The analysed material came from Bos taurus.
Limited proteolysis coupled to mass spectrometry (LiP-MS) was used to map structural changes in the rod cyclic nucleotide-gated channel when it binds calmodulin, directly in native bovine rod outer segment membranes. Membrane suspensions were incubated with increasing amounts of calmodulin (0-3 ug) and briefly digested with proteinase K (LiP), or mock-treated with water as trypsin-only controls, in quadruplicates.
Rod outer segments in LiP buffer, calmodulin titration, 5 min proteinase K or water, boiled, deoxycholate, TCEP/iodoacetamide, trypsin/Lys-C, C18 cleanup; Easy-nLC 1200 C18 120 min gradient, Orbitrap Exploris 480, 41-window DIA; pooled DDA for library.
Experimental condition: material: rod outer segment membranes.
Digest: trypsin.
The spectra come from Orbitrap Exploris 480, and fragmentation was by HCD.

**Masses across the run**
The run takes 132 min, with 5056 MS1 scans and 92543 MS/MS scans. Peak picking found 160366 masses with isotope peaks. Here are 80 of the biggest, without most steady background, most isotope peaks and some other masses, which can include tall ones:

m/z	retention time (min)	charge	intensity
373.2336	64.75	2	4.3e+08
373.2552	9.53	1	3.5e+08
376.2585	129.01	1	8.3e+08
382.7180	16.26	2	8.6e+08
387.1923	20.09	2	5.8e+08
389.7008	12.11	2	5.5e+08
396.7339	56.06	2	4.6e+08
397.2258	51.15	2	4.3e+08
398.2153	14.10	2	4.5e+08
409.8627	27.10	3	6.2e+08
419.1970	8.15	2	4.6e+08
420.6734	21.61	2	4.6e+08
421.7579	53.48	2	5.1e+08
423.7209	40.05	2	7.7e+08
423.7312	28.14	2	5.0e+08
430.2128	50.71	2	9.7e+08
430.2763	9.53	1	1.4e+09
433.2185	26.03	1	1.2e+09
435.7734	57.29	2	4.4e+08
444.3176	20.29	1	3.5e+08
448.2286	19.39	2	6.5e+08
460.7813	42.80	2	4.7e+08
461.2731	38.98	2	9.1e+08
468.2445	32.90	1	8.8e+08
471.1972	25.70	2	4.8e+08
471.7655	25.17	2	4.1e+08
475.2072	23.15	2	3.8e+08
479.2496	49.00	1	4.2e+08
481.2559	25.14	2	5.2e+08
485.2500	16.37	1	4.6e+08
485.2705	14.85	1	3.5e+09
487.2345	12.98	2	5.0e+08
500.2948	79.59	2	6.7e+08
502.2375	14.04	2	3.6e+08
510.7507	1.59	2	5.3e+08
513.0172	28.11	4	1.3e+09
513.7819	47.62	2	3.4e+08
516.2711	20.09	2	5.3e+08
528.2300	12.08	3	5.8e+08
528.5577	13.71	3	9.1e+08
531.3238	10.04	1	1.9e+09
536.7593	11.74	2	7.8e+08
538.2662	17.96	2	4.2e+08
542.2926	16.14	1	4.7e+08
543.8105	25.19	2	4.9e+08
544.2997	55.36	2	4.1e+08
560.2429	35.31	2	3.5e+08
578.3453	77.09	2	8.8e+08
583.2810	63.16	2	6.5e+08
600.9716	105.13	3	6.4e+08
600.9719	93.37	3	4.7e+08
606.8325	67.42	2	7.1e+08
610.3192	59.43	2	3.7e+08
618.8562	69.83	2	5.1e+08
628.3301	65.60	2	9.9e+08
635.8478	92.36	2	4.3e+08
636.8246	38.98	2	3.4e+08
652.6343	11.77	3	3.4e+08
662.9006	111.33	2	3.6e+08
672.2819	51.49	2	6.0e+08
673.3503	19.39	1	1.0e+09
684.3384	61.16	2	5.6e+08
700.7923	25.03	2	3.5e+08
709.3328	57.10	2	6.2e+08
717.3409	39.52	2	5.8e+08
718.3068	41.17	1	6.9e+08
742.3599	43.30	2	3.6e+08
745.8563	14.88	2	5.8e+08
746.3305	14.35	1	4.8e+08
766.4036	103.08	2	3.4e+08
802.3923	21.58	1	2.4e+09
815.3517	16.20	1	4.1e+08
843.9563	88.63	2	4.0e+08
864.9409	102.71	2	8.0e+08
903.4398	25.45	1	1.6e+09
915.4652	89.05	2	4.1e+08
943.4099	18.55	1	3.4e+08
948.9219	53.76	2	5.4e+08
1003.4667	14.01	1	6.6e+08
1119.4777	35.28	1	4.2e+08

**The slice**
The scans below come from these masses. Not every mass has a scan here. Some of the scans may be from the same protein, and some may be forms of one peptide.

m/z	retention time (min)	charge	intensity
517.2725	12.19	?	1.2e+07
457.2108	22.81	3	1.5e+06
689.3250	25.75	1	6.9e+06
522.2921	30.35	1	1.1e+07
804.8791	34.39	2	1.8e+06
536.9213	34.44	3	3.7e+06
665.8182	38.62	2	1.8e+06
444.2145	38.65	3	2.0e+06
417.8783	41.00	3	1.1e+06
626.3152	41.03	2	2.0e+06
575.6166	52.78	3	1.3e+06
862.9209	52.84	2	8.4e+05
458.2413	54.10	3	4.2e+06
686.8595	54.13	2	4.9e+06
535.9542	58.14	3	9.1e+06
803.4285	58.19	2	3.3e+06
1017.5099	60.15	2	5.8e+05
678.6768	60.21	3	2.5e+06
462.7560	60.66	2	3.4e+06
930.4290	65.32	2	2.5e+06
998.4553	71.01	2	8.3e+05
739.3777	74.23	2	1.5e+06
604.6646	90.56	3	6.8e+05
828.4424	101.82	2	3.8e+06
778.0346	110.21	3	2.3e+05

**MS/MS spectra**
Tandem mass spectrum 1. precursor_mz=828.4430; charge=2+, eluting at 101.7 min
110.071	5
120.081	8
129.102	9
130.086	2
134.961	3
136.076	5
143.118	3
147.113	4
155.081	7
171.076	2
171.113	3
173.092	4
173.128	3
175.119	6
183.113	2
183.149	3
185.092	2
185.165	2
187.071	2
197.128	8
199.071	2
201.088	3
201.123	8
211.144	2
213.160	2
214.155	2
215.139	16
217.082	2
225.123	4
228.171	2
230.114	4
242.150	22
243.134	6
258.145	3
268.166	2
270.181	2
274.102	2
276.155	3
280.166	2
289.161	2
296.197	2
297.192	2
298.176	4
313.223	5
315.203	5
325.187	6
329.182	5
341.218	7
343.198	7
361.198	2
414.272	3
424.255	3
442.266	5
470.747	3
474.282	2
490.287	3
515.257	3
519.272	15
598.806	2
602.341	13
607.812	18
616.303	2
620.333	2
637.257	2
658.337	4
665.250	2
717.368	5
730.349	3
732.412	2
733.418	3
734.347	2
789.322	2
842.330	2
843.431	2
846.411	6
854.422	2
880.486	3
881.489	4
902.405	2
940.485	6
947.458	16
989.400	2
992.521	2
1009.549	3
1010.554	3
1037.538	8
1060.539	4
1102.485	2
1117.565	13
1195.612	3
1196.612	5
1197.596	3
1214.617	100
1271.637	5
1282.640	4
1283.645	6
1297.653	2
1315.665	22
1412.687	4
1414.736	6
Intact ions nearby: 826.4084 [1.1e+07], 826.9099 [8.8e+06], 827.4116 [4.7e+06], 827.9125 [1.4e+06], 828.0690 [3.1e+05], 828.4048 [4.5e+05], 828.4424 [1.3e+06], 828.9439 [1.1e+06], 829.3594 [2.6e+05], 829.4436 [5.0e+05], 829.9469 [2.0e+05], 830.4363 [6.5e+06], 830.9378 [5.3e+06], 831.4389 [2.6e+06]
Matches:
1. AGIVTPGLTEDQLWR | 0.99
Ions assigned: 175.12 -> y1 | 361.20 -> y2 | 474.28 -> y3 | 602.34 -> y4 | 717.37 -> y5 | 846.41 -> y6 | 947.46 -> y7 | 1060.54 -> y8 | 1117.57 -> y9 | 1214.62 -> y10 | 607.81 -> y10^2+ | 1315.67 -> y11 | 658.34 -> y11^2+ | 1414.74 -> y12 | 242.15 -> b3 | 341.22 -> b4 | 442.27 -> b5 | 1196.61 -> y10-H2O | 1197.60 -> y10-NH3 | 598.81 -> y10-H2O^2+ | 1297.65 -> y11-H2O | 424.26 -> b5-H2O | 214.16 -> a3 | 313.22 -> a4 | 414.27 -> a5 | 143.12 -> int(GI-CO) | 155.08 -> int(PG) | 171.11 -> int(GI) | 173.13 -> int(VT-CO) | 183.11 -> int(VT-H2O) | 185.17 -> int(IV-CO) | 197.13 -> int(LT-H2O) | 201.12 -> int(VT) | 213.16 -> int(IV) | 215.14 -> int(LT) | 268.17 -> int(PGL) | 270.18 -> int(GIV) | 280.17 -> int(VTP-H2O) | 298.18 -> int(VTP)

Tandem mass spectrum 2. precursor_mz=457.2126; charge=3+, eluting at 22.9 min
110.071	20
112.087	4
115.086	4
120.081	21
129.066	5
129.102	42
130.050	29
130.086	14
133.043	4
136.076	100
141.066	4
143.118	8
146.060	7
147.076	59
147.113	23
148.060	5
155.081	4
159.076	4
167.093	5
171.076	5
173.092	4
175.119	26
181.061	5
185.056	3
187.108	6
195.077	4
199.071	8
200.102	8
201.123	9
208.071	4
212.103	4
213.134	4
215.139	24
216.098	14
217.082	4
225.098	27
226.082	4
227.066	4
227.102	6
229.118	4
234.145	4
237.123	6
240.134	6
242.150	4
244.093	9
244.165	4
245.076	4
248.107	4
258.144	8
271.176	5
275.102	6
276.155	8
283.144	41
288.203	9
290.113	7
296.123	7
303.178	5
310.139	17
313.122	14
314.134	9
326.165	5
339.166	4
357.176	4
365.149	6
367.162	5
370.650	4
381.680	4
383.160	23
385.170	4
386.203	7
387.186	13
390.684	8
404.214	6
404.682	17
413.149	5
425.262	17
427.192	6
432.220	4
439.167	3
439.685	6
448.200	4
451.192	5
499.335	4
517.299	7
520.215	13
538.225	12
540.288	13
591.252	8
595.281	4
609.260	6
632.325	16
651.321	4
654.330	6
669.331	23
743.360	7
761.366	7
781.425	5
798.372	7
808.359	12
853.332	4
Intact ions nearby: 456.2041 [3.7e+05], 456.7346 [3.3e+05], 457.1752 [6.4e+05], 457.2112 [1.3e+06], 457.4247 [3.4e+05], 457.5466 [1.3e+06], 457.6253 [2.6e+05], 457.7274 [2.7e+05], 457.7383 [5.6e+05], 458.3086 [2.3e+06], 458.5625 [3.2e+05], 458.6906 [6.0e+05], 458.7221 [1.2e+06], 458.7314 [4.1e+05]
Matches:
1. SHPESAEDLQEK | 0.99
Ions assigned: 147.11 -> y1 | 276.16 -> y2 | 404.21 -> y3 | 517.30 -> y4 | 632.33 -> y5 | 761.37 -> y6 | 225.10 -> b2 | 451.19 -> b4 | 538.23 -> b5 | 609.26 -> b6 | 853.33 -> b8 | 129.10 -> y1-H2O | 130.09 -> y1-NH3 | 258.14 -> y2-H2O | 386.20 -> y3-H2O | 387.19 -> y3-NH3 | 743.36 -> y6-H2O | 520.22 -> b5-H2O | 591.25 -> b6-H2O | 296.12 -> int(PES-H2O) | 314.13 -> int(PES) | 357.18 -> int(DLQ) | 385.17 -> int(PESA) | 110.07 -> imm(H)

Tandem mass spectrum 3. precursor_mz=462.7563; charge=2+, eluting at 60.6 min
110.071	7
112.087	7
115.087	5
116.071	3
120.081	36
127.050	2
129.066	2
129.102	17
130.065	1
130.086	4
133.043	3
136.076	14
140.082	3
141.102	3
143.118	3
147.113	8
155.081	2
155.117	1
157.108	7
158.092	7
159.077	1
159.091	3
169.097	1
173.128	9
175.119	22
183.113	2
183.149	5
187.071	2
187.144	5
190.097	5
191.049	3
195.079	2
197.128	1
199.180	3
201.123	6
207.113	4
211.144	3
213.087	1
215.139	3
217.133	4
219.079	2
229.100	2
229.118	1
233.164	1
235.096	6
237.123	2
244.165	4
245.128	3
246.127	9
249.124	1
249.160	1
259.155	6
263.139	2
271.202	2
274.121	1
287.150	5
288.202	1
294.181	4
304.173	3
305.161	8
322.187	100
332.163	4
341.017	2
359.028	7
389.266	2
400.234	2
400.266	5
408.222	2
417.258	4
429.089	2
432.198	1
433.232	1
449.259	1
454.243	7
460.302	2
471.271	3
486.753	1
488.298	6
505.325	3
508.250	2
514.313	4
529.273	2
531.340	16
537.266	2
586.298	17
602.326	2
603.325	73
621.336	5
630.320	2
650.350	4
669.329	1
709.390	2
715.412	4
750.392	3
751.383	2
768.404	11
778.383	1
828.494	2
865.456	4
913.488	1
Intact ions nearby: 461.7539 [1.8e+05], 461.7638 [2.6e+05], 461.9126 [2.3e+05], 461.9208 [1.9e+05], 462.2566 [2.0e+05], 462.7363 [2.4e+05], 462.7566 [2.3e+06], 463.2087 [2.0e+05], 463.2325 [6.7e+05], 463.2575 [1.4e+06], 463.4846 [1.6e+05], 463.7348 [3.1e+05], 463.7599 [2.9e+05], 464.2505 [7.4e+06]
Matches:
1. RFLADFR | 0.99
Ions assigned: 175.12 -> y1 | 322.19 -> y2 | 508.25 -> y4 | 621.34 -> y5 | 768.40 -> y6 | 304.17 -> b2 | 417.26 -> b3 | 488.30 -> b4 | 603.33 -> b5 | 750.39 -> b6 | 157.11 -> y1-H2O | 158.09 -> y1-NH3 | 305.16 -> y2-NH3 | 751.38 -> y6-NH3 | 287.15 -> b2-NH3 | 400.23 -> b3-NH3 | 471.27 -> b4-NH3 | 586.30 -> b5-NH3 | 389.27 -> a3 | 460.30 -> a4 | 454.24 -> precursor-NH3^2+ | 159.08 -> int(AD-CO) | 187.07 -> int(AD) | 112.09 -> imm(R-NH3) | 120.08 -> imm(F)

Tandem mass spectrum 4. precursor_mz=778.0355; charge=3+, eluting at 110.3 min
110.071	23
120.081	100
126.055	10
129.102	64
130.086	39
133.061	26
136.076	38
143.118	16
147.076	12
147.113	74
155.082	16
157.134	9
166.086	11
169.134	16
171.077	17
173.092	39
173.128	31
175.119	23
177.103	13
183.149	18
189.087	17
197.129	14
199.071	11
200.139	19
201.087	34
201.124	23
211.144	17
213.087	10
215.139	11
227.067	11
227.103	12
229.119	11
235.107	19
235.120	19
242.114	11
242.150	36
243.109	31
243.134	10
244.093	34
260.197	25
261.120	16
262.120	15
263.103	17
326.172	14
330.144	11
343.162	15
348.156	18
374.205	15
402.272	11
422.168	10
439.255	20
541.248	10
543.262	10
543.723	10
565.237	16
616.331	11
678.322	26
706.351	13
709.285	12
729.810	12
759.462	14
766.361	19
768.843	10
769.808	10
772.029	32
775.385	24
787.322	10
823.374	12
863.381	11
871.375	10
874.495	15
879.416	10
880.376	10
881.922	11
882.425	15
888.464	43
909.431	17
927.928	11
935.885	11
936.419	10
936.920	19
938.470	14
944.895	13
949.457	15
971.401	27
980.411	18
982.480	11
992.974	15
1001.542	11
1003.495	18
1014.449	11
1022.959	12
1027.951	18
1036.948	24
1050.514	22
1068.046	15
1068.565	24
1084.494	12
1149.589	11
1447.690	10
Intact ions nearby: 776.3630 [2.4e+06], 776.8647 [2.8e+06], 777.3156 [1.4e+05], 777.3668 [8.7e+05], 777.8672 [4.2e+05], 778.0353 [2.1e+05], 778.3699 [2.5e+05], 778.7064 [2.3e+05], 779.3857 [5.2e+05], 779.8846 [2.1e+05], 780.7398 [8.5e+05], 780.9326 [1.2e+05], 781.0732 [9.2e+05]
Matches:
1. EAFLNTEDKGDSLDSVEALIK with a potassium ion in place of a proton (+37.956 Da); the site is not settled | 0.90
Ions assigned: 147.11 -> y1 | 260.20 -> y2 | 759.46 -> y7 | 874.50 -> y8 | 879.42 -> y16^2+ | 936.42 -> y17^2+ | 992.97 -> y18^2+ | 201.09 -> b2 | 348.16 -> b3 | 543.72 -> b9^2+ | 729.81 -> b13^2+ | 787.32 -> b14^2+ | 880.38 -> b16^2+ | 944.90 -> b17^2+ | 980.41 -> b18^2+ | 1036.95 -> b19^2+ | 129.10 -> y1-H2O | 130.09 -> y1-NH3 | 927.93 -> y17-NH3^2+ | 330.14 -> b3-H2O | 871.38 -> b16-H2O^2+ | 935.89 -> b17-H2O^2+ | 971.40 -> b18-H2O^2+ | 1027.95 -> b19-H2O^2+ | 1084.49 -> b20-H2O^2+ | 173.09 -> a2 | 772.03 -> precursor-H2O^3+ | 120.08 -> imm(F) | 936.92 -> y17^2+ 13C

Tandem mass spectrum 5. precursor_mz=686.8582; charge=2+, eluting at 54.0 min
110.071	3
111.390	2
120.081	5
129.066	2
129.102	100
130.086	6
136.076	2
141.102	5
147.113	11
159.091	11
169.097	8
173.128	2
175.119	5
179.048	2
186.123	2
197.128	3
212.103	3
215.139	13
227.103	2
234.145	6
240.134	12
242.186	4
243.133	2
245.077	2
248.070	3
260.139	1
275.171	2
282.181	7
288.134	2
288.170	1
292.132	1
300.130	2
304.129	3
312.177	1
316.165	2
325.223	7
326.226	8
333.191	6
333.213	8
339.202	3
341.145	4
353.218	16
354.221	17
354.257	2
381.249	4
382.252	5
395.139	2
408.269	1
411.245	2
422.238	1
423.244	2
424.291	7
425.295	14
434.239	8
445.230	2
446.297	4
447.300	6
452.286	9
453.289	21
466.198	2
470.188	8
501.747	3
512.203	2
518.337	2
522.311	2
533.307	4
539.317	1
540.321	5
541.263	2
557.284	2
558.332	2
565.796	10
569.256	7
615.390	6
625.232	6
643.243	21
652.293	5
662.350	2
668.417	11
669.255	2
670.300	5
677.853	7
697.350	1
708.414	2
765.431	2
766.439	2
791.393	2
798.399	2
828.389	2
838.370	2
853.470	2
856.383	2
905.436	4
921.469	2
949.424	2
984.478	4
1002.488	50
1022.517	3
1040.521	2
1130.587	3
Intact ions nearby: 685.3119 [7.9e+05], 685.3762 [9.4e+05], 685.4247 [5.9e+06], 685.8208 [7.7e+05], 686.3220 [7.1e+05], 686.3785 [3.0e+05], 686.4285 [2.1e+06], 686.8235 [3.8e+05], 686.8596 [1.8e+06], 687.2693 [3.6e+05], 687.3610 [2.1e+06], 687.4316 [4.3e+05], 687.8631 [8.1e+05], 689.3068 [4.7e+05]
Matches:
1. ELKPNEEVTWK | 0.99
Ions assigned: 147.11 -> y1 | 333.19 -> y2 | 434.24 -> y3 | 533.31 -> y4 | 662.35 -> y5 | 791.39 -> y6 | 905.44 -> y7 | 1002.49 -> y8 | 501.75 -> y8^2+ | 1130.59 -> y9 | 565.80 -> y9^2+ | 243.13 -> b2 | 1040.52 -> b9 | 129.10 -> y1-H2O | 130.09 -> y1-NH3 | 316.17 -> y2-NH3 | 984.48 -> y8-H2O | 557.28 -> y9-NH3^2+ | 353.22 -> b3-H2O | 921.47 -> b8-H2O | 1022.52 -> b9-H2O | 215.14 -> a2 | 677.85 -> precursor-H2O^2+ | 341.15 -> int(PNE) | 470.19 -> int(PNEE) | 569.26 -> int(PNEEV) | 670.30 -> int(PNEEVT) | 159.09 -> imm(W)

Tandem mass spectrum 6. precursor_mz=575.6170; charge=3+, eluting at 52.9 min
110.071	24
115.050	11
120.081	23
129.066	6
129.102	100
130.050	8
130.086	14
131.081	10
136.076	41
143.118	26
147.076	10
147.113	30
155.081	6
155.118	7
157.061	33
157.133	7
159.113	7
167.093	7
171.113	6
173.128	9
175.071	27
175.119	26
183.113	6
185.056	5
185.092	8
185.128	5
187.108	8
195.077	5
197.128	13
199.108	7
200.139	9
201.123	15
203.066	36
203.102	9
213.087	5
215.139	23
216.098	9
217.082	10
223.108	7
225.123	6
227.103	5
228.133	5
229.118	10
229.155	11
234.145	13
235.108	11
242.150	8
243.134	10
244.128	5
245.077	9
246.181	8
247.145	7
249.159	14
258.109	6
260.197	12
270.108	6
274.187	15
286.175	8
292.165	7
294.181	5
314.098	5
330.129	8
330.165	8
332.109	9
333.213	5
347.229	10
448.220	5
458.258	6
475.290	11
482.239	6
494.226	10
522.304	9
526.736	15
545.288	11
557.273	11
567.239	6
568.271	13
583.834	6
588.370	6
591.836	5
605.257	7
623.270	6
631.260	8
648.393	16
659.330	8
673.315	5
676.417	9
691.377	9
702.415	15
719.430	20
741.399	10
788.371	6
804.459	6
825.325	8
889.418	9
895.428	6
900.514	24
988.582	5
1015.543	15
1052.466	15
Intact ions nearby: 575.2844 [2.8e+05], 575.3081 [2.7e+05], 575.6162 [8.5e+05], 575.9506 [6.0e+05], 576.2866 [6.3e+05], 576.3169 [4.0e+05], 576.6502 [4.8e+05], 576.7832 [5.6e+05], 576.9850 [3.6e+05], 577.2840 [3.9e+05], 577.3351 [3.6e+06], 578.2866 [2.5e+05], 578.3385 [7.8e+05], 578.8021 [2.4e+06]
Matches:
1. SDESYKDPTNIQLSK | 0.99
Ions assigned: 147.11 -> y1 | 234.15 -> y2 | 347.23 -> y3 | 475.29 -> y4 | 588.37 -> y5 | 702.42 -> y6 | 900.51 -> y8 | 1015.54 -> y9 | 203.07 -> b2 | 332.11 -> b3 | 825.33 -> b7 | 129.10 -> y1-H2O | 130.09 -> y1-NH3 | 458.26 -> y4-NH3 | 286.18 -> y5-NH3^2+ | 185.06 -> b2-H2O | 314.10 -> b3-H2O | 175.07 -> a2 | 494.23 -> int(SYKD) | 136.08 -> imm(Y)

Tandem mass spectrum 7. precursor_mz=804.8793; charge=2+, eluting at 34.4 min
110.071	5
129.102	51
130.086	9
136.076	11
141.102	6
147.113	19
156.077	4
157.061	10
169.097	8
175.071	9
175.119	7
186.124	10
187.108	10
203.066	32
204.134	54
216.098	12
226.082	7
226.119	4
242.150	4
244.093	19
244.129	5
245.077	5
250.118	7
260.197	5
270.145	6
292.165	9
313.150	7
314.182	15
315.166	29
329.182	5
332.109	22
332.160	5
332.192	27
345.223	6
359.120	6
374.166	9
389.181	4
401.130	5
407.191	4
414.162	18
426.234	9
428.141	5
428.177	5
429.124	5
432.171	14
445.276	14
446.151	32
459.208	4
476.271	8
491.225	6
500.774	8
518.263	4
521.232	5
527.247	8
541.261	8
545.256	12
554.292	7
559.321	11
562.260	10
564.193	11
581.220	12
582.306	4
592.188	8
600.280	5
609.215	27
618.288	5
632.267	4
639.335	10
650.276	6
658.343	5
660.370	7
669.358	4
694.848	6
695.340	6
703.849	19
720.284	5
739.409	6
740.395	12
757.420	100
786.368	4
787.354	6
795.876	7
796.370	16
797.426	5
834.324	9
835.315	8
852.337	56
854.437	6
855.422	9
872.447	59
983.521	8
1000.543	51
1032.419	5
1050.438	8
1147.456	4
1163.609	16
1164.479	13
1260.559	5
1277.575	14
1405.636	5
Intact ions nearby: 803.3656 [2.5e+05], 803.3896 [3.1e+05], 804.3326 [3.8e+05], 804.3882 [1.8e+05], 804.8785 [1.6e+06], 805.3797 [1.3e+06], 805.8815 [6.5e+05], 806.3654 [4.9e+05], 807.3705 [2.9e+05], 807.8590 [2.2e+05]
Matches:
1. SDENYKDPTNLQGK | 0.99
Ions assigned: 147.11 -> y1 | 204.13 -> y2 | 332.19 -> y3 | 445.28 -> y4 | 559.32 -> y5 | 660.37 -> y6 | 757.42 -> y7 | 872.45 -> y8 | 1000.54 -> y9 | 500.77 -> y9^2+ | 1163.61 -> y10 | 582.31 -> y10^2+ | 703.85 -> y12^2+ | 203.07 -> b2 | 332.11 -> b3 | 446.15 -> b4 | 609.22 -> b5 | 852.34 -> b7 | 1050.44 -> b9 | 1164.48 -> b10 | 1277.58 -> b11 | 129.10 -> y1-H2O | 130.09 -> y1-NH3 | 186.12 -> y2-H2O | 187.11 -> y2-NH3 | 314.18 -> y3-H2O | 315.17 -> y3-NH3 | 739.41 -> y7-H2O | 740.40 -> y7-NH3 | 854.44 -> y8-H2O | 855.42 -> y8-NH3 | 983.52 -> y9-NH3 | 694.85 -> y12-H2O^2+ | 695.34 -> y12-NH3^2+ | 428.14 -> b4-H2O | 429.12 -> b4-NH3 | 592.19 -> b5-NH3 | 720.28 -> b6-NH3 | 834.32 -> b7-H2O | 835.32 -> b7-NH3 | 1032.42 -> b9-H2O | 1147.46 -> b10-NH3 | 175.07 -> a2 | 581.22 -> a5 | 795.88 -> precursor-H2O^2+ | 796.37 -> precursor-NH3^2+ | 216.10 -> int(TN) | 226.08 -> int(EN-H2O) | 242.15 -> int(LQ) | 244.09 -> int(EN) | 244.13 -> int(KD) | 245.08 -> int(DE) | 292.17 -> int(YK) | 313.15 -> int(PTN) | 329.18 -> int(TNL) | 359.12 -> int(DEN) | 407.19 -> int(YKD) | 426.23 -> int(PTNL) | 428.18 -> int(DPTN) | 521.23 -> int(NYKD) | 554.29 -> int(PTNLQ) | 136.08 -> imm(Y)

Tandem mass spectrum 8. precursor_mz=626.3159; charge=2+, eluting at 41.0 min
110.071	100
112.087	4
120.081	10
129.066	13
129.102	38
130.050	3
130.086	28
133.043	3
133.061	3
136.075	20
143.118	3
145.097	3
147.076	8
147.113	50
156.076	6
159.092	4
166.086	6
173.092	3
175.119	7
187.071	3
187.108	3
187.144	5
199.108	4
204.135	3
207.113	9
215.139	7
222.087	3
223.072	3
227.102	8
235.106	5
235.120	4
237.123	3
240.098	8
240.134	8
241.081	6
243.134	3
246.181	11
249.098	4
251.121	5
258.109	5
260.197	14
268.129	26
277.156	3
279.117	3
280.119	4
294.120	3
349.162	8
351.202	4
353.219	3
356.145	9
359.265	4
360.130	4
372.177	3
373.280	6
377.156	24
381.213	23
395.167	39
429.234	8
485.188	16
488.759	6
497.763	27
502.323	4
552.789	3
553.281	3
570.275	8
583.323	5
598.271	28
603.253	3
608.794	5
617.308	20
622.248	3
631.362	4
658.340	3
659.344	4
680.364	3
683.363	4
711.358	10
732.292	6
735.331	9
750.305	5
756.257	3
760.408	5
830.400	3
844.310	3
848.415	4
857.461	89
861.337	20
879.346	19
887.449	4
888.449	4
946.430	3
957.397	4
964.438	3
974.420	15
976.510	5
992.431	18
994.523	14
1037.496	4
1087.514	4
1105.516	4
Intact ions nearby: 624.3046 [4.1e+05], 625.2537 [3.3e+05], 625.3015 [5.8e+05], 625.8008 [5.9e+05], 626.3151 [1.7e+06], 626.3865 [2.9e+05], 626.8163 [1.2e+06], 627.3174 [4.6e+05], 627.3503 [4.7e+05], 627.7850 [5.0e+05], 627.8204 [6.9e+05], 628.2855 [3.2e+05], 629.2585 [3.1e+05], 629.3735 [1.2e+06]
Matches:
1. EQHPEEELIK | 0.99
Ions assigned: 147.11 -> y1 | 260.20 -> y2 | 373.28 -> y3 | 502.32 -> y4 | 631.36 -> y5 | 760.41 -> y6 | 857.46 -> y7 | 429.23 -> y7^2+ | 994.52 -> y8 | 497.76 -> y8^2+ | 258.11 -> b2 | 395.17 -> b3 | 750.31 -> b6 | 879.35 -> b7 | 992.43 -> b8 | 1105.52 -> b9 | 129.10 -> y1-H2O | 130.09 -> y1-NH3 | 976.51 -> y8-H2O | 488.76 -> y8-H2O^2+ | 552.79 -> y9-H2O^2+ | 553.28 -> y9-NH3^2+ | 240.10 -> b2-H2O | 241.08 -> b2-NH3 | 377.16 -> b3-H2O | 603.25 -> b5-H2O | 732.29 -> b6-H2O | 861.34 -> b7-H2O | 974.42 -> b8-H2O | 1087.51 -> b9-H2O | 964.44 -> a8 | 617.31 -> precursor-H2O^2+ | 199.11 -> int(PE-CO) | 215.14 -> int(EL-CO) | 227.10 -> int(PE) | 235.12 -> int(HP) | 243.13 -> int(EL) | 356.15 -> int(PEE) | 372.18 -> int(EEL) | 485.19 -> int(PEEE) | 598.27 -> int(PEEEL) | 711.36 -> int(PEEELI) | 110.07 -> imm(H)

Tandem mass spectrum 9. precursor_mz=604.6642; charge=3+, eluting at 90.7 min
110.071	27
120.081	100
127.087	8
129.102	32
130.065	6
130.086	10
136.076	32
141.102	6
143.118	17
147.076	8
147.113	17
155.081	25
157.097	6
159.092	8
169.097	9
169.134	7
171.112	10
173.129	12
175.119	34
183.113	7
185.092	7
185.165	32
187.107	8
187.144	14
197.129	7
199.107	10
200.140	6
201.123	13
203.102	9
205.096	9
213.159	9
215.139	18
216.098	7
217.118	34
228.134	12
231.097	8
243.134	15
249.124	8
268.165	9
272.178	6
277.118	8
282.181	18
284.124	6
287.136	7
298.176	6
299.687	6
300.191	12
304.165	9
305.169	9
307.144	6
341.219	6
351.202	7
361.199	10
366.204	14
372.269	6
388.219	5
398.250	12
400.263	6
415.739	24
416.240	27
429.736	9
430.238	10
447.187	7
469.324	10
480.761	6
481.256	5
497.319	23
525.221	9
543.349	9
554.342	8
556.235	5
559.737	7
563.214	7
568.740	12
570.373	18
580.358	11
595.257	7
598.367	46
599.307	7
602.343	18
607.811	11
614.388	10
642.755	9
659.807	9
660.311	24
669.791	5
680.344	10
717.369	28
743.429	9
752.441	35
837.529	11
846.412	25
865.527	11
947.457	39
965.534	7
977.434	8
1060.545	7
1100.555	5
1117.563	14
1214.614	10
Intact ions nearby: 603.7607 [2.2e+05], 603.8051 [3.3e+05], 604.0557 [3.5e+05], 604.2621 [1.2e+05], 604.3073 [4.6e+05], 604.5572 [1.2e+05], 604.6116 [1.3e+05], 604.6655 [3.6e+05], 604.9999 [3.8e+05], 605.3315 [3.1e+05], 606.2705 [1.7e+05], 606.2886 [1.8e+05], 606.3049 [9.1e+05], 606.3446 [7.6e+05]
Against scan 1, the neutral mass is about 156.10 Da heavier. The peaks in common include scan 1's y4, y5, y6, y7, y8, y9, y10 and y10^2+. Shifted by that mass: scan 1's b3 to 398.25 (b4 here), b4 to 497.32 (b5 here), b5 to 598.37 (b6 here).
Matches:
1. RAGIVTPGLTEDQLWR | 0.99
Ions assigned: 175.12 -> y1 | 361.20 -> y2 | 602.34 -> y4 | 717.37 -> y5 | 846.41 -> y6 | 947.46 -> y7 | 1060.55 -> y8 | 1117.56 -> y9 | 1214.61 -> y10 | 607.81 -> y10^2+ | 398.25 -> b4 | 497.32 -> b5 | 598.37 -> b6 | 299.69 -> b6^2+ | 752.44 -> b8 | 865.53 -> b9 | 580.36 -> b6-H2O | 469.32 -> a5 | 570.37 -> a6 | 837.53 -> a9 | 268.17 -> int(PGL) | 298.18 -> int(VTP) | 341.22 -> int(AGIV) | 159.09 -> imm(W)

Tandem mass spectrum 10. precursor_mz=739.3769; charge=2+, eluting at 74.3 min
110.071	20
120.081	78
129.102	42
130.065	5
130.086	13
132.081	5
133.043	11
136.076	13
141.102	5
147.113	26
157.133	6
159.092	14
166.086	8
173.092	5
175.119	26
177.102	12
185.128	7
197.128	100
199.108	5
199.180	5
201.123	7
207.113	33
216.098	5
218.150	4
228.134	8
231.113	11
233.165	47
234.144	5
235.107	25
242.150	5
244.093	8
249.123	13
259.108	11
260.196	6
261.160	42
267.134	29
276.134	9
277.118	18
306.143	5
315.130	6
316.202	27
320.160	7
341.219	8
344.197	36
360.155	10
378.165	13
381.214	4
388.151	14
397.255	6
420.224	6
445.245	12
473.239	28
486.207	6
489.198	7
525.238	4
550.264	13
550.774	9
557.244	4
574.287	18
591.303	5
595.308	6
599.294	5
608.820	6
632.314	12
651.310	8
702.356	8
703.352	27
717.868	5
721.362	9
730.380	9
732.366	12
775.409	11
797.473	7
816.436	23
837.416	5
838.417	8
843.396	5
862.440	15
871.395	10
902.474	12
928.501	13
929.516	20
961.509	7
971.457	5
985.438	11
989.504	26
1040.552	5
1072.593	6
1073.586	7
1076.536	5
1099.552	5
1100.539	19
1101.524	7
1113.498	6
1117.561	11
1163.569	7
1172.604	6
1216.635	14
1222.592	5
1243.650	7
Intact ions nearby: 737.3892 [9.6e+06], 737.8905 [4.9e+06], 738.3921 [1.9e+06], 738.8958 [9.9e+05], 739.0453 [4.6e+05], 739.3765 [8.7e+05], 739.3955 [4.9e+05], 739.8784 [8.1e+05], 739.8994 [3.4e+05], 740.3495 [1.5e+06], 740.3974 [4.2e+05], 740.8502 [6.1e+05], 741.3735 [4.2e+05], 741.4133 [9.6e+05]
Matches:
1. SFADQLIAGGHYAK | 0.99
Ions assigned: 147.11 -> y1 | 218.15 -> y2 | 381.21 -> y3 | 632.31 -> y6 | 703.35 -> y7 | 816.44 -> y8 | 929.52 -> y9 | 1172.60 -> y11 | 1243.65 -> y12 | 235.11 -> b2 | 306.14 -> b3 | 129.10 -> y1-H2O | 130.09 -> y1-NH3 | 201.12 -> y2-NH3 | 1040.55 -> y10-NH3 | 207.11 -> a2 | 242.15 -> int(IAG) | 315.13 -> int(ADQ) | 110.07 -> imm(H) | 120.08 -> imm(F) | 136.08 -> imm(Y)

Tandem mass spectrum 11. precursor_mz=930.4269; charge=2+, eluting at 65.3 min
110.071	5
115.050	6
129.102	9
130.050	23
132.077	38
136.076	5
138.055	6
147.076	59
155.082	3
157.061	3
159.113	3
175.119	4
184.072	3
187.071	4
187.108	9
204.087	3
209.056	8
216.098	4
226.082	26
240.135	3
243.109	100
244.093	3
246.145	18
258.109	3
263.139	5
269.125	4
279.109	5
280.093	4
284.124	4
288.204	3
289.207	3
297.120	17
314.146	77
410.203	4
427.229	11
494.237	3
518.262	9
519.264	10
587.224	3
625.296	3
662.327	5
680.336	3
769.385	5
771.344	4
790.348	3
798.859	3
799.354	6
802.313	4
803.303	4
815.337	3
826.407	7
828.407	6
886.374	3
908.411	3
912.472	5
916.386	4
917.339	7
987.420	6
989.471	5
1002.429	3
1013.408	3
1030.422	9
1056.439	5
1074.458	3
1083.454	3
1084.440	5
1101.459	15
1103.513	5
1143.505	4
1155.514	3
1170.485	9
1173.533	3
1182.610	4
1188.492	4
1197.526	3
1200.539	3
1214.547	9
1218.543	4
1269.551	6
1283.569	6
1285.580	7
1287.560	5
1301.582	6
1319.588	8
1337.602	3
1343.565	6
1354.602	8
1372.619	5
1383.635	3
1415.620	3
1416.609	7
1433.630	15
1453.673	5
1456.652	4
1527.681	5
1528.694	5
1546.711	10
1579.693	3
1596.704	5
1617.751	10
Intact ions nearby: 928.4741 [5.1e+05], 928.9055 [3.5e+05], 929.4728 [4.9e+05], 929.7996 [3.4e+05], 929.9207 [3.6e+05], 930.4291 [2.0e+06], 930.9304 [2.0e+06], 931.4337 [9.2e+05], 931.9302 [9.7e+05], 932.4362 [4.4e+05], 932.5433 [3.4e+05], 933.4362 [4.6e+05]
Matches:
1. NQALNTDNYGHDLASVQ | 0.99
Ions assigned: 147.08 -> y1 | 246.15 -> y2 | 769.39 -> y7 | 826.41 -> y8 | 989.47 -> y9 | 1103.51 -> y10 | 1218.54 -> y11 | 1319.59 -> y12 | 1433.63 -> y13 | 1546.71 -> y14 | 1617.75 -> y15 | 243.11 -> b2 | 314.15 -> b3 | 427.23 -> b4 | 1343.57 -> b12 | 1456.65 -> b13 | 1527.68 -> b14 | 130.05 -> y1-NH3 | 1200.54 -> y11-H2O | 1301.58 -> y12-H2O | 1415.62 -> y13-H2O | 1416.61 -> y13-NH3 | 1528.69 -> y14-H2O | 226.08 -> b2-NH3 | 297.12 -> b3-NH3 | 410.20 -> b4-NH3 | 625.30 -> b6-NH3 | 1074.46 -> b10-NH3 | 1596.70 -> b15-H2O | 798.86 -> b15-H2O^2+ | 799.35 -> b15-NH3^2+ | 159.11 -> int(SV-CO) | 187.11 -> int(SV) | 216.10 -> int(NT) | 110.07 -> imm(H) | 136.08 -> imm(Y)

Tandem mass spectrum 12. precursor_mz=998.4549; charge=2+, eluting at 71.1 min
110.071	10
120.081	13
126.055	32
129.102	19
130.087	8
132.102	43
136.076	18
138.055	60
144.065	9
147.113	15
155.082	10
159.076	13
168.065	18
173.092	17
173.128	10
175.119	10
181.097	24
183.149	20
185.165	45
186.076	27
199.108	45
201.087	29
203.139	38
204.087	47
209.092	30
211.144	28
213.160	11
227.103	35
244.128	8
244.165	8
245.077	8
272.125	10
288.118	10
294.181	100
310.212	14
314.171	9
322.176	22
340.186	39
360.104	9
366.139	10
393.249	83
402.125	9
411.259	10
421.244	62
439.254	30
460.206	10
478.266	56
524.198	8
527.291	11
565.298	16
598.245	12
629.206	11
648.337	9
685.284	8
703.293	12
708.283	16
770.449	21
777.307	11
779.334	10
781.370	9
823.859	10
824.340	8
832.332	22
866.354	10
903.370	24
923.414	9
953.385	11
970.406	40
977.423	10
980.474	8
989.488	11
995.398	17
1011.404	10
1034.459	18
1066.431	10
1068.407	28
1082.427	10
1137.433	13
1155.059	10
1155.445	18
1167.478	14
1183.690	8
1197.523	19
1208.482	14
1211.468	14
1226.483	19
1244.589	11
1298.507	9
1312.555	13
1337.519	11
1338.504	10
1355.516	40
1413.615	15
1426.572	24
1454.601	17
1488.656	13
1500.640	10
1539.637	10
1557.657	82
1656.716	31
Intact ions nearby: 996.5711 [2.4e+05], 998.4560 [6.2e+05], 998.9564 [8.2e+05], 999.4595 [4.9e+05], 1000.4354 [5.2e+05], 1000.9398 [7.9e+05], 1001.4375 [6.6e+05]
Matches:
1. EPIVGSTDYGKDEDSAEAL | 0.99
Ions assigned: 132.10 -> y1 | 203.14 -> y2 | 1034.46 -> y10 | 1197.52 -> y11 | 1312.56 -> y12 | 1413.62 -> y13 | 1500.64 -> y14 | 1557.66 -> y15 | 779.33 -> y15^2+ | 1656.72 -> y16 | 227.10 -> b2 | 340.19 -> b3 | 439.25 -> b4 | 314.17 -> y3-H2O | 1539.64 -> y15-H2O | 209.09 -> b2-H2O | 322.18 -> b3-H2O | 421.24 -> b4-H2O | 478.27 -> b5-H2O | 565.30 -> b6-H2O | 781.37 -> b8-H2O | 1244.59 -> b12-H2O | 1488.66 -> b14-H2O | 823.86 -> b16-H2O^2+ | 824.34 -> b16-NH3^2+ | 199.11 -> a2 | 411.26 -> a4 | 244.13 -> int(VGS) | 272.13 -> int(AEA) | 288.12 -> int(SAE) | 310.21 -> int(PIV) | 360.10 -> int(DED) | 136.08 -> imm(Y)

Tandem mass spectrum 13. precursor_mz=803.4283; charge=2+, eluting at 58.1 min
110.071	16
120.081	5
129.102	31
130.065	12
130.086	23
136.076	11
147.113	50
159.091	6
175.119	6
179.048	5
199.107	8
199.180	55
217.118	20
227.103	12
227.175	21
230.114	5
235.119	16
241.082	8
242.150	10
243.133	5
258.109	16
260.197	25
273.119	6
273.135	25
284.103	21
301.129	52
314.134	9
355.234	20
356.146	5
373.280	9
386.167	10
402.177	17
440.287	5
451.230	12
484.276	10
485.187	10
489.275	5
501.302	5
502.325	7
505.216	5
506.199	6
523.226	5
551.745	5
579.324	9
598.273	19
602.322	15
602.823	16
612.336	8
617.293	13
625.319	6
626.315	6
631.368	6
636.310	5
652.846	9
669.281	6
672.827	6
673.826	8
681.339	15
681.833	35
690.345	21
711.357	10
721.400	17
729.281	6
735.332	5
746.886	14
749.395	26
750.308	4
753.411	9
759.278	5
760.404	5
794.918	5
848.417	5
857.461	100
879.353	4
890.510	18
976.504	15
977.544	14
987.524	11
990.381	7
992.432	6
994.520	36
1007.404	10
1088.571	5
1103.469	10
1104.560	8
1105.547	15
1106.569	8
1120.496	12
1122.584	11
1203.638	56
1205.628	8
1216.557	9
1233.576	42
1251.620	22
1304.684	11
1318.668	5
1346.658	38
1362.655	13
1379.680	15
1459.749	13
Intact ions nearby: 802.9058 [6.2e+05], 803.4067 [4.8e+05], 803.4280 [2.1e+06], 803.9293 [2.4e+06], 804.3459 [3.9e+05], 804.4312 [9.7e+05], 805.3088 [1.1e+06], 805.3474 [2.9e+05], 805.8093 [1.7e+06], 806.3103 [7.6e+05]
Against scan 8, this peptide measures about 354.22 Da heavier. Recurring here: scan 8's y1, y2, y3, y4, y5, y6, y7 and y8. Moved by the same mass: scan 8's b2 to 612.34 (b5 here), b3 to 749.40 (b6 here), b7 to 1233.58 (b10 here), b8 to 1346.66 (b11 here), b9 to 1459.75 (b12 here).
Matches:
1. LIQEQHPEEELIK | 0.99
Ions assigned: 147.11 -> y1 | 260.20 -> y2 | 373.28 -> y3 | 502.33 -> y4 | 631.37 -> y5 | 760.40 -> y6 | 857.46 -> y7 | 994.52 -> y8 | 1122.58 -> y9 | 1251.62 -> y10 | 626.32 -> y10^2+ | 1379.68 -> y11 | 690.35 -> y11^2+ | 746.89 -> y12^2+ | 227.18 -> b2 | 355.23 -> b3 | 484.28 -> b4 | 612.34 -> b5 | 749.40 -> b6 | 1233.58 -> b10 | 617.29 -> b10^2+ | 1346.66 -> b11 | 673.83 -> b11^2+ | 1459.75 -> b12 | 129.10 -> y1-H2O | 130.09 -> y1-NH3 | 976.50 -> y8-H2O | 1104.56 -> y9-H2O | 1105.55 -> y9-NH3 | 1362.66 -> y11-NH3 | 681.34 -> y11-H2O^2+ | 681.83 -> y11-NH3^2+ | 1216.56 -> b10-NH3 | 199.18 -> a2 | 721.40 -> a6 | 1318.67 -> a11 | 794.92 -> precursor-NH3^2+ | 199.11 -> int(PE-CO) | 227.10 -> int(PE) | 230.11 -> int(QE-CO) | 235.12 -> int(HP) | 242.15 -> int(IQ) | 243.13 -> int(EL) | 258.11 -> int(QE) | 356.15 -> int(PEE) | 386.17 -> int(QEQ) | 485.19 -> int(PEEE) | 523.23 -> int(QEQH) | 598.27 -> int(PEEEL) | 711.36 -> int(PEEELI) | 110.07 -> imm(H)

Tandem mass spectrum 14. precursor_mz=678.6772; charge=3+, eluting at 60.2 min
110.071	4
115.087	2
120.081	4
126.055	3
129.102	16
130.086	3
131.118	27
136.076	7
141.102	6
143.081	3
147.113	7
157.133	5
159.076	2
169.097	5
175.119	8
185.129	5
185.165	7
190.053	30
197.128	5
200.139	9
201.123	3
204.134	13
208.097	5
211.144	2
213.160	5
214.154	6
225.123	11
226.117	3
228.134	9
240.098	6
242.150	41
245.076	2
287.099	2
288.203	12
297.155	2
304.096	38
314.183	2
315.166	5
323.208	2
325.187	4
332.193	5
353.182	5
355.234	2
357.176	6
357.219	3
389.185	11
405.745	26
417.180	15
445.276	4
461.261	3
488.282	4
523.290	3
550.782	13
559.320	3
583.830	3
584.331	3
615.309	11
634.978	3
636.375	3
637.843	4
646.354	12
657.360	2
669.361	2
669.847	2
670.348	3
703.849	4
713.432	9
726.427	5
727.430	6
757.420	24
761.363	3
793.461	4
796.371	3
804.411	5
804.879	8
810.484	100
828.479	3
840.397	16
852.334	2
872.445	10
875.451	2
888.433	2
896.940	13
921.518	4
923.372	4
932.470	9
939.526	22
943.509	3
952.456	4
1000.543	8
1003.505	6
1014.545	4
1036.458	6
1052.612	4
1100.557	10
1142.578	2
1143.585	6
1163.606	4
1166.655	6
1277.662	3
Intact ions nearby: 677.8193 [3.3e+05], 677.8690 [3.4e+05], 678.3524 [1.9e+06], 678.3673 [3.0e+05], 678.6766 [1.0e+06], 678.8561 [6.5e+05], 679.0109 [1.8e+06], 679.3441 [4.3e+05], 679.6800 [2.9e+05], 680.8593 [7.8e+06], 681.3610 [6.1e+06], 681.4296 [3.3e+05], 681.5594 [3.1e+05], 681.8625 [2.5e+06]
Against scan 7, this peptide measures about 425.27 Da heavier. Shared peaks include that scan's y3, y4, y5, y7, y8, y9, y10 and y12^2+.
Matches:
1. LQIASDENYKDPTNLQGK | 0.99
Ions assigned: 147.11 -> y1 | 204.13 -> y2 | 332.19 -> y3 | 445.28 -> y4 | 559.32 -> y5 | 757.42 -> y7 | 872.45 -> y8 | 1000.54 -> y9 | 1163.61 -> y10 | 703.85 -> y12^2+ | 761.36 -> y13^2+ | 804.88 -> y14^2+ | 840.40 -> y15^2+ | 896.94 -> y16^2+ | 242.15 -> b2 | 355.23 -> b3 | 129.10 -> y1-H2O | 130.09 -> y1-NH3 | 314.18 -> y3-H2O | 315.17 -> y3-NH3 | 796.37 -> y14-NH3^2+ | 888.43 -> y16-NH3^2+ | 952.46 -> y17-NH3^2+ | 225.12 -> b2-NH3 | 214.15 -> a2 | 136.08 -> imm(Y)

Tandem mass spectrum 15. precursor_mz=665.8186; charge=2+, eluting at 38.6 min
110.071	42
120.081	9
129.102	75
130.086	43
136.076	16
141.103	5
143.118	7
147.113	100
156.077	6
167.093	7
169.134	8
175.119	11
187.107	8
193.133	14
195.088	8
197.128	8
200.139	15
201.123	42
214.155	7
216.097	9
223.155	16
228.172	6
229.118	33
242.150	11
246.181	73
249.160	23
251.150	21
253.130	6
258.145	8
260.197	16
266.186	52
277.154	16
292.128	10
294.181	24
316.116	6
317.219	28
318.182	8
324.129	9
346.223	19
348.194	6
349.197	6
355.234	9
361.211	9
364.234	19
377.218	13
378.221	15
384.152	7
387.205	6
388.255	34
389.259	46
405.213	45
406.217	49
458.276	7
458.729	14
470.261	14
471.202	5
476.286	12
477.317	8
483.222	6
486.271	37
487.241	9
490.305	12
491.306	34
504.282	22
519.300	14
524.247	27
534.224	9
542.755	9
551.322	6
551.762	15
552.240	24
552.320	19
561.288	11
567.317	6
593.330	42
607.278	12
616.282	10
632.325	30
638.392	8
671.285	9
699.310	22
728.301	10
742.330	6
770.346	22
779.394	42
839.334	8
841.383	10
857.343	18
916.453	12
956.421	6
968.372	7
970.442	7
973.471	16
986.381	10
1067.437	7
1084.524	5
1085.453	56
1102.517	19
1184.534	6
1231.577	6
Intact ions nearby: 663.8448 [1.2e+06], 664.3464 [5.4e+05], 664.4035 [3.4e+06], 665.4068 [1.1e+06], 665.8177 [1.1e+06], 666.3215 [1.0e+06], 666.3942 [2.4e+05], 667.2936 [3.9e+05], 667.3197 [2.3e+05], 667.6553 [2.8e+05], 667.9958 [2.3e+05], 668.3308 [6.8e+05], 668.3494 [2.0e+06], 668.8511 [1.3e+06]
Matches:
1. VEEGHFAAEDVK | 0.99
Ions assigned: 147.11 -> y1 | 246.18 -> y2 | 361.21 -> y3 | 561.29 -> y5 | 632.33 -> y6 | 779.39 -> y7 | 916.45 -> y8 | 458.73 -> y8^2+ | 973.47 -> y9 | 487.24 -> y9^2+ | 1102.52 -> y10 | 551.76 -> y10^2+ | 616.28 -> y11^2+ | 229.12 -> b2 | 552.24 -> b5 | 699.31 -> b6 | 770.35 -> b7 | 841.38 -> b8 | 1085.45 -> b10 | 129.10 -> y1-H2O | 130.09 -> y1-NH3 | 228.17 -> y2-H2O | 542.76 -> y10-H2O^2+ | 607.28 -> y11-H2O^2+ | 1067.44 -> b10-H2O | 201.12 -> a2 | 524.25 -> a5 | 316.12 -> int(EEG) | 324.13 -> int(EGH) | 471.20 -> int(EGHF) | 110.07 -> imm(H) | 120.08 -> imm(F)

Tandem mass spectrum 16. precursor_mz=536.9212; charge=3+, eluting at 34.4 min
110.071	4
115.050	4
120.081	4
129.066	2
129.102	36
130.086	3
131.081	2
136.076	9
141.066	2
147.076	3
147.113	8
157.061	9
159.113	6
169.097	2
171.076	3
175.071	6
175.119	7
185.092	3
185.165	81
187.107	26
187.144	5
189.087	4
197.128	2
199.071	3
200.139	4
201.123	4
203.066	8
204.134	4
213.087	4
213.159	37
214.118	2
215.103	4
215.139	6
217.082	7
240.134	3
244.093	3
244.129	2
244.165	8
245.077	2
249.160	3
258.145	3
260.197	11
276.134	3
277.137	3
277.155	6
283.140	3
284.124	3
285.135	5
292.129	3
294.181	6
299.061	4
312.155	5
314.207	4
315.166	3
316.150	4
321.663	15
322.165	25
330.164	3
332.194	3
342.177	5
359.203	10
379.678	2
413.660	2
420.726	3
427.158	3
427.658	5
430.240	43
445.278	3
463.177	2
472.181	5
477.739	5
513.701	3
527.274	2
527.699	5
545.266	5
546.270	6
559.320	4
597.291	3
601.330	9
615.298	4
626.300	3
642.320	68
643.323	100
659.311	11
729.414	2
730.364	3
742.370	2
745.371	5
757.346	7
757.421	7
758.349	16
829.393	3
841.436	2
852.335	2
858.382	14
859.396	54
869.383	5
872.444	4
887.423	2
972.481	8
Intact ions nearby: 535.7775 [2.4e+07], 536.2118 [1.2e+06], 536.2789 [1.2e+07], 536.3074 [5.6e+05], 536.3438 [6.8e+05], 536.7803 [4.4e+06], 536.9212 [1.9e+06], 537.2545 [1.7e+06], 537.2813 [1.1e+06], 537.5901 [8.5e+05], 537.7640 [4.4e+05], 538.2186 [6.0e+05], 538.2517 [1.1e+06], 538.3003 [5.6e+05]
Same neutral mass as scan 7, in a different charge state and at about the same time. The peaks in common include scan 7's b7, y1, y2, y3, y4, y5, y7 and y8.
Matches:
1. SDENYKDPTNLQGK | 0.90
Ions assigned: 147.11 -> y1 | 204.13 -> y2 | 332.19 -> y3 | 445.28 -> y4 | 559.32 -> y5 | 757.42 -> y7 | 872.44 -> y8 | 203.07 -> b2 | 852.34 -> b7 | 129.10 -> y1-H2O | 130.09 -> y1-NH3 | 187.11 -> y2-NH3 | 315.17 -> y3-NH3 | 175.07 -> a2 | 136.08 -> imm(Y)

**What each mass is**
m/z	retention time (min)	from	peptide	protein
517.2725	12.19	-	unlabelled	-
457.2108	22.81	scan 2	SHPESAEDLQEK	SPTAN1
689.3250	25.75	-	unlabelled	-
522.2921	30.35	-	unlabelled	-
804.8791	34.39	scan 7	SDENYKDPTNLQGK	SPTAN1
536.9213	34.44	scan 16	SDENYKDPTNLQGK	SPTAN1
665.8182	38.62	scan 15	VEEGHFAAEDVK	SPTAN1
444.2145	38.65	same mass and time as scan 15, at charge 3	VEEGHFAAEDVK	SPTAN1
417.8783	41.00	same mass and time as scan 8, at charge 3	EQHPEEELIK	SPTAN1
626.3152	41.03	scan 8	EQHPEEELIK	SPTAN1
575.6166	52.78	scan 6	SDESYKDPTNIQLSK	SPTAN1
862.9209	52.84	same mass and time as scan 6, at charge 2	SDESYKDPTNIQLSK	SPTAN1
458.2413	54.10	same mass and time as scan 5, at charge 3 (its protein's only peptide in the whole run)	ELKPNEEVTWK	NDUFB1 (rests on one peptide)
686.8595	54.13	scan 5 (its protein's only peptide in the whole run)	ELKPNEEVTWK	NDUFB1 (rests on one peptide)
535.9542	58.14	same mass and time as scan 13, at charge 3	LIQEQHPEEELIK	SPTAN1
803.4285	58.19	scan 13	LIQEQHPEEELIK	SPTAN1
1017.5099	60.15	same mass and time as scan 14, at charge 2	LQIASDENYKDPTNLQGK	SPTAN1
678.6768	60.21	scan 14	LQIASDENYKDPTNLQGK	SPTAN1
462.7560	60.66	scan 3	RFLADFR	SPTAN1
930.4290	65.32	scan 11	NQALNTDNYGHDLASVQ	SPTAN1
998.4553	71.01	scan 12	EPIVGSTDYGKDEDSAEAL	SPTAN1
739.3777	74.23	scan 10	SFADQLIAGGHYAK	SPTAN1
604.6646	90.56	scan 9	RAGIVTPGLTEDQLWR	SFXN3
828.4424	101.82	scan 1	AGIVTPGLTEDQLWR	SFXN3
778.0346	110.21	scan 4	EAFLNTEDKGDSLDSVEALIK and a potassium ion in place of a proton (+37.956 Da), position not fixed by the fragments	SPTAN1

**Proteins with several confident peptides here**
- Scans 1 and 9: 2 peptides of Sideroflexin-3 (SFXN3, A6QP55). These scans cover residues 54-69 of its 321 residues.
- Scans 2, 3, 4, 6, 7, 8, 10, 11, 12, 13, 14, 15 and 16: 12 peptides of Spectrin alpha, non-erythrocytic 1 (SPTAN1, A0A3Q1LWG5). These scans cover residues 64-81, 215-227, 365-371, 851-862, 910-928, 1233-1249, 1282-1293, 1445-1465, 1486-1499 and 1555-1569 of its 2478 residues.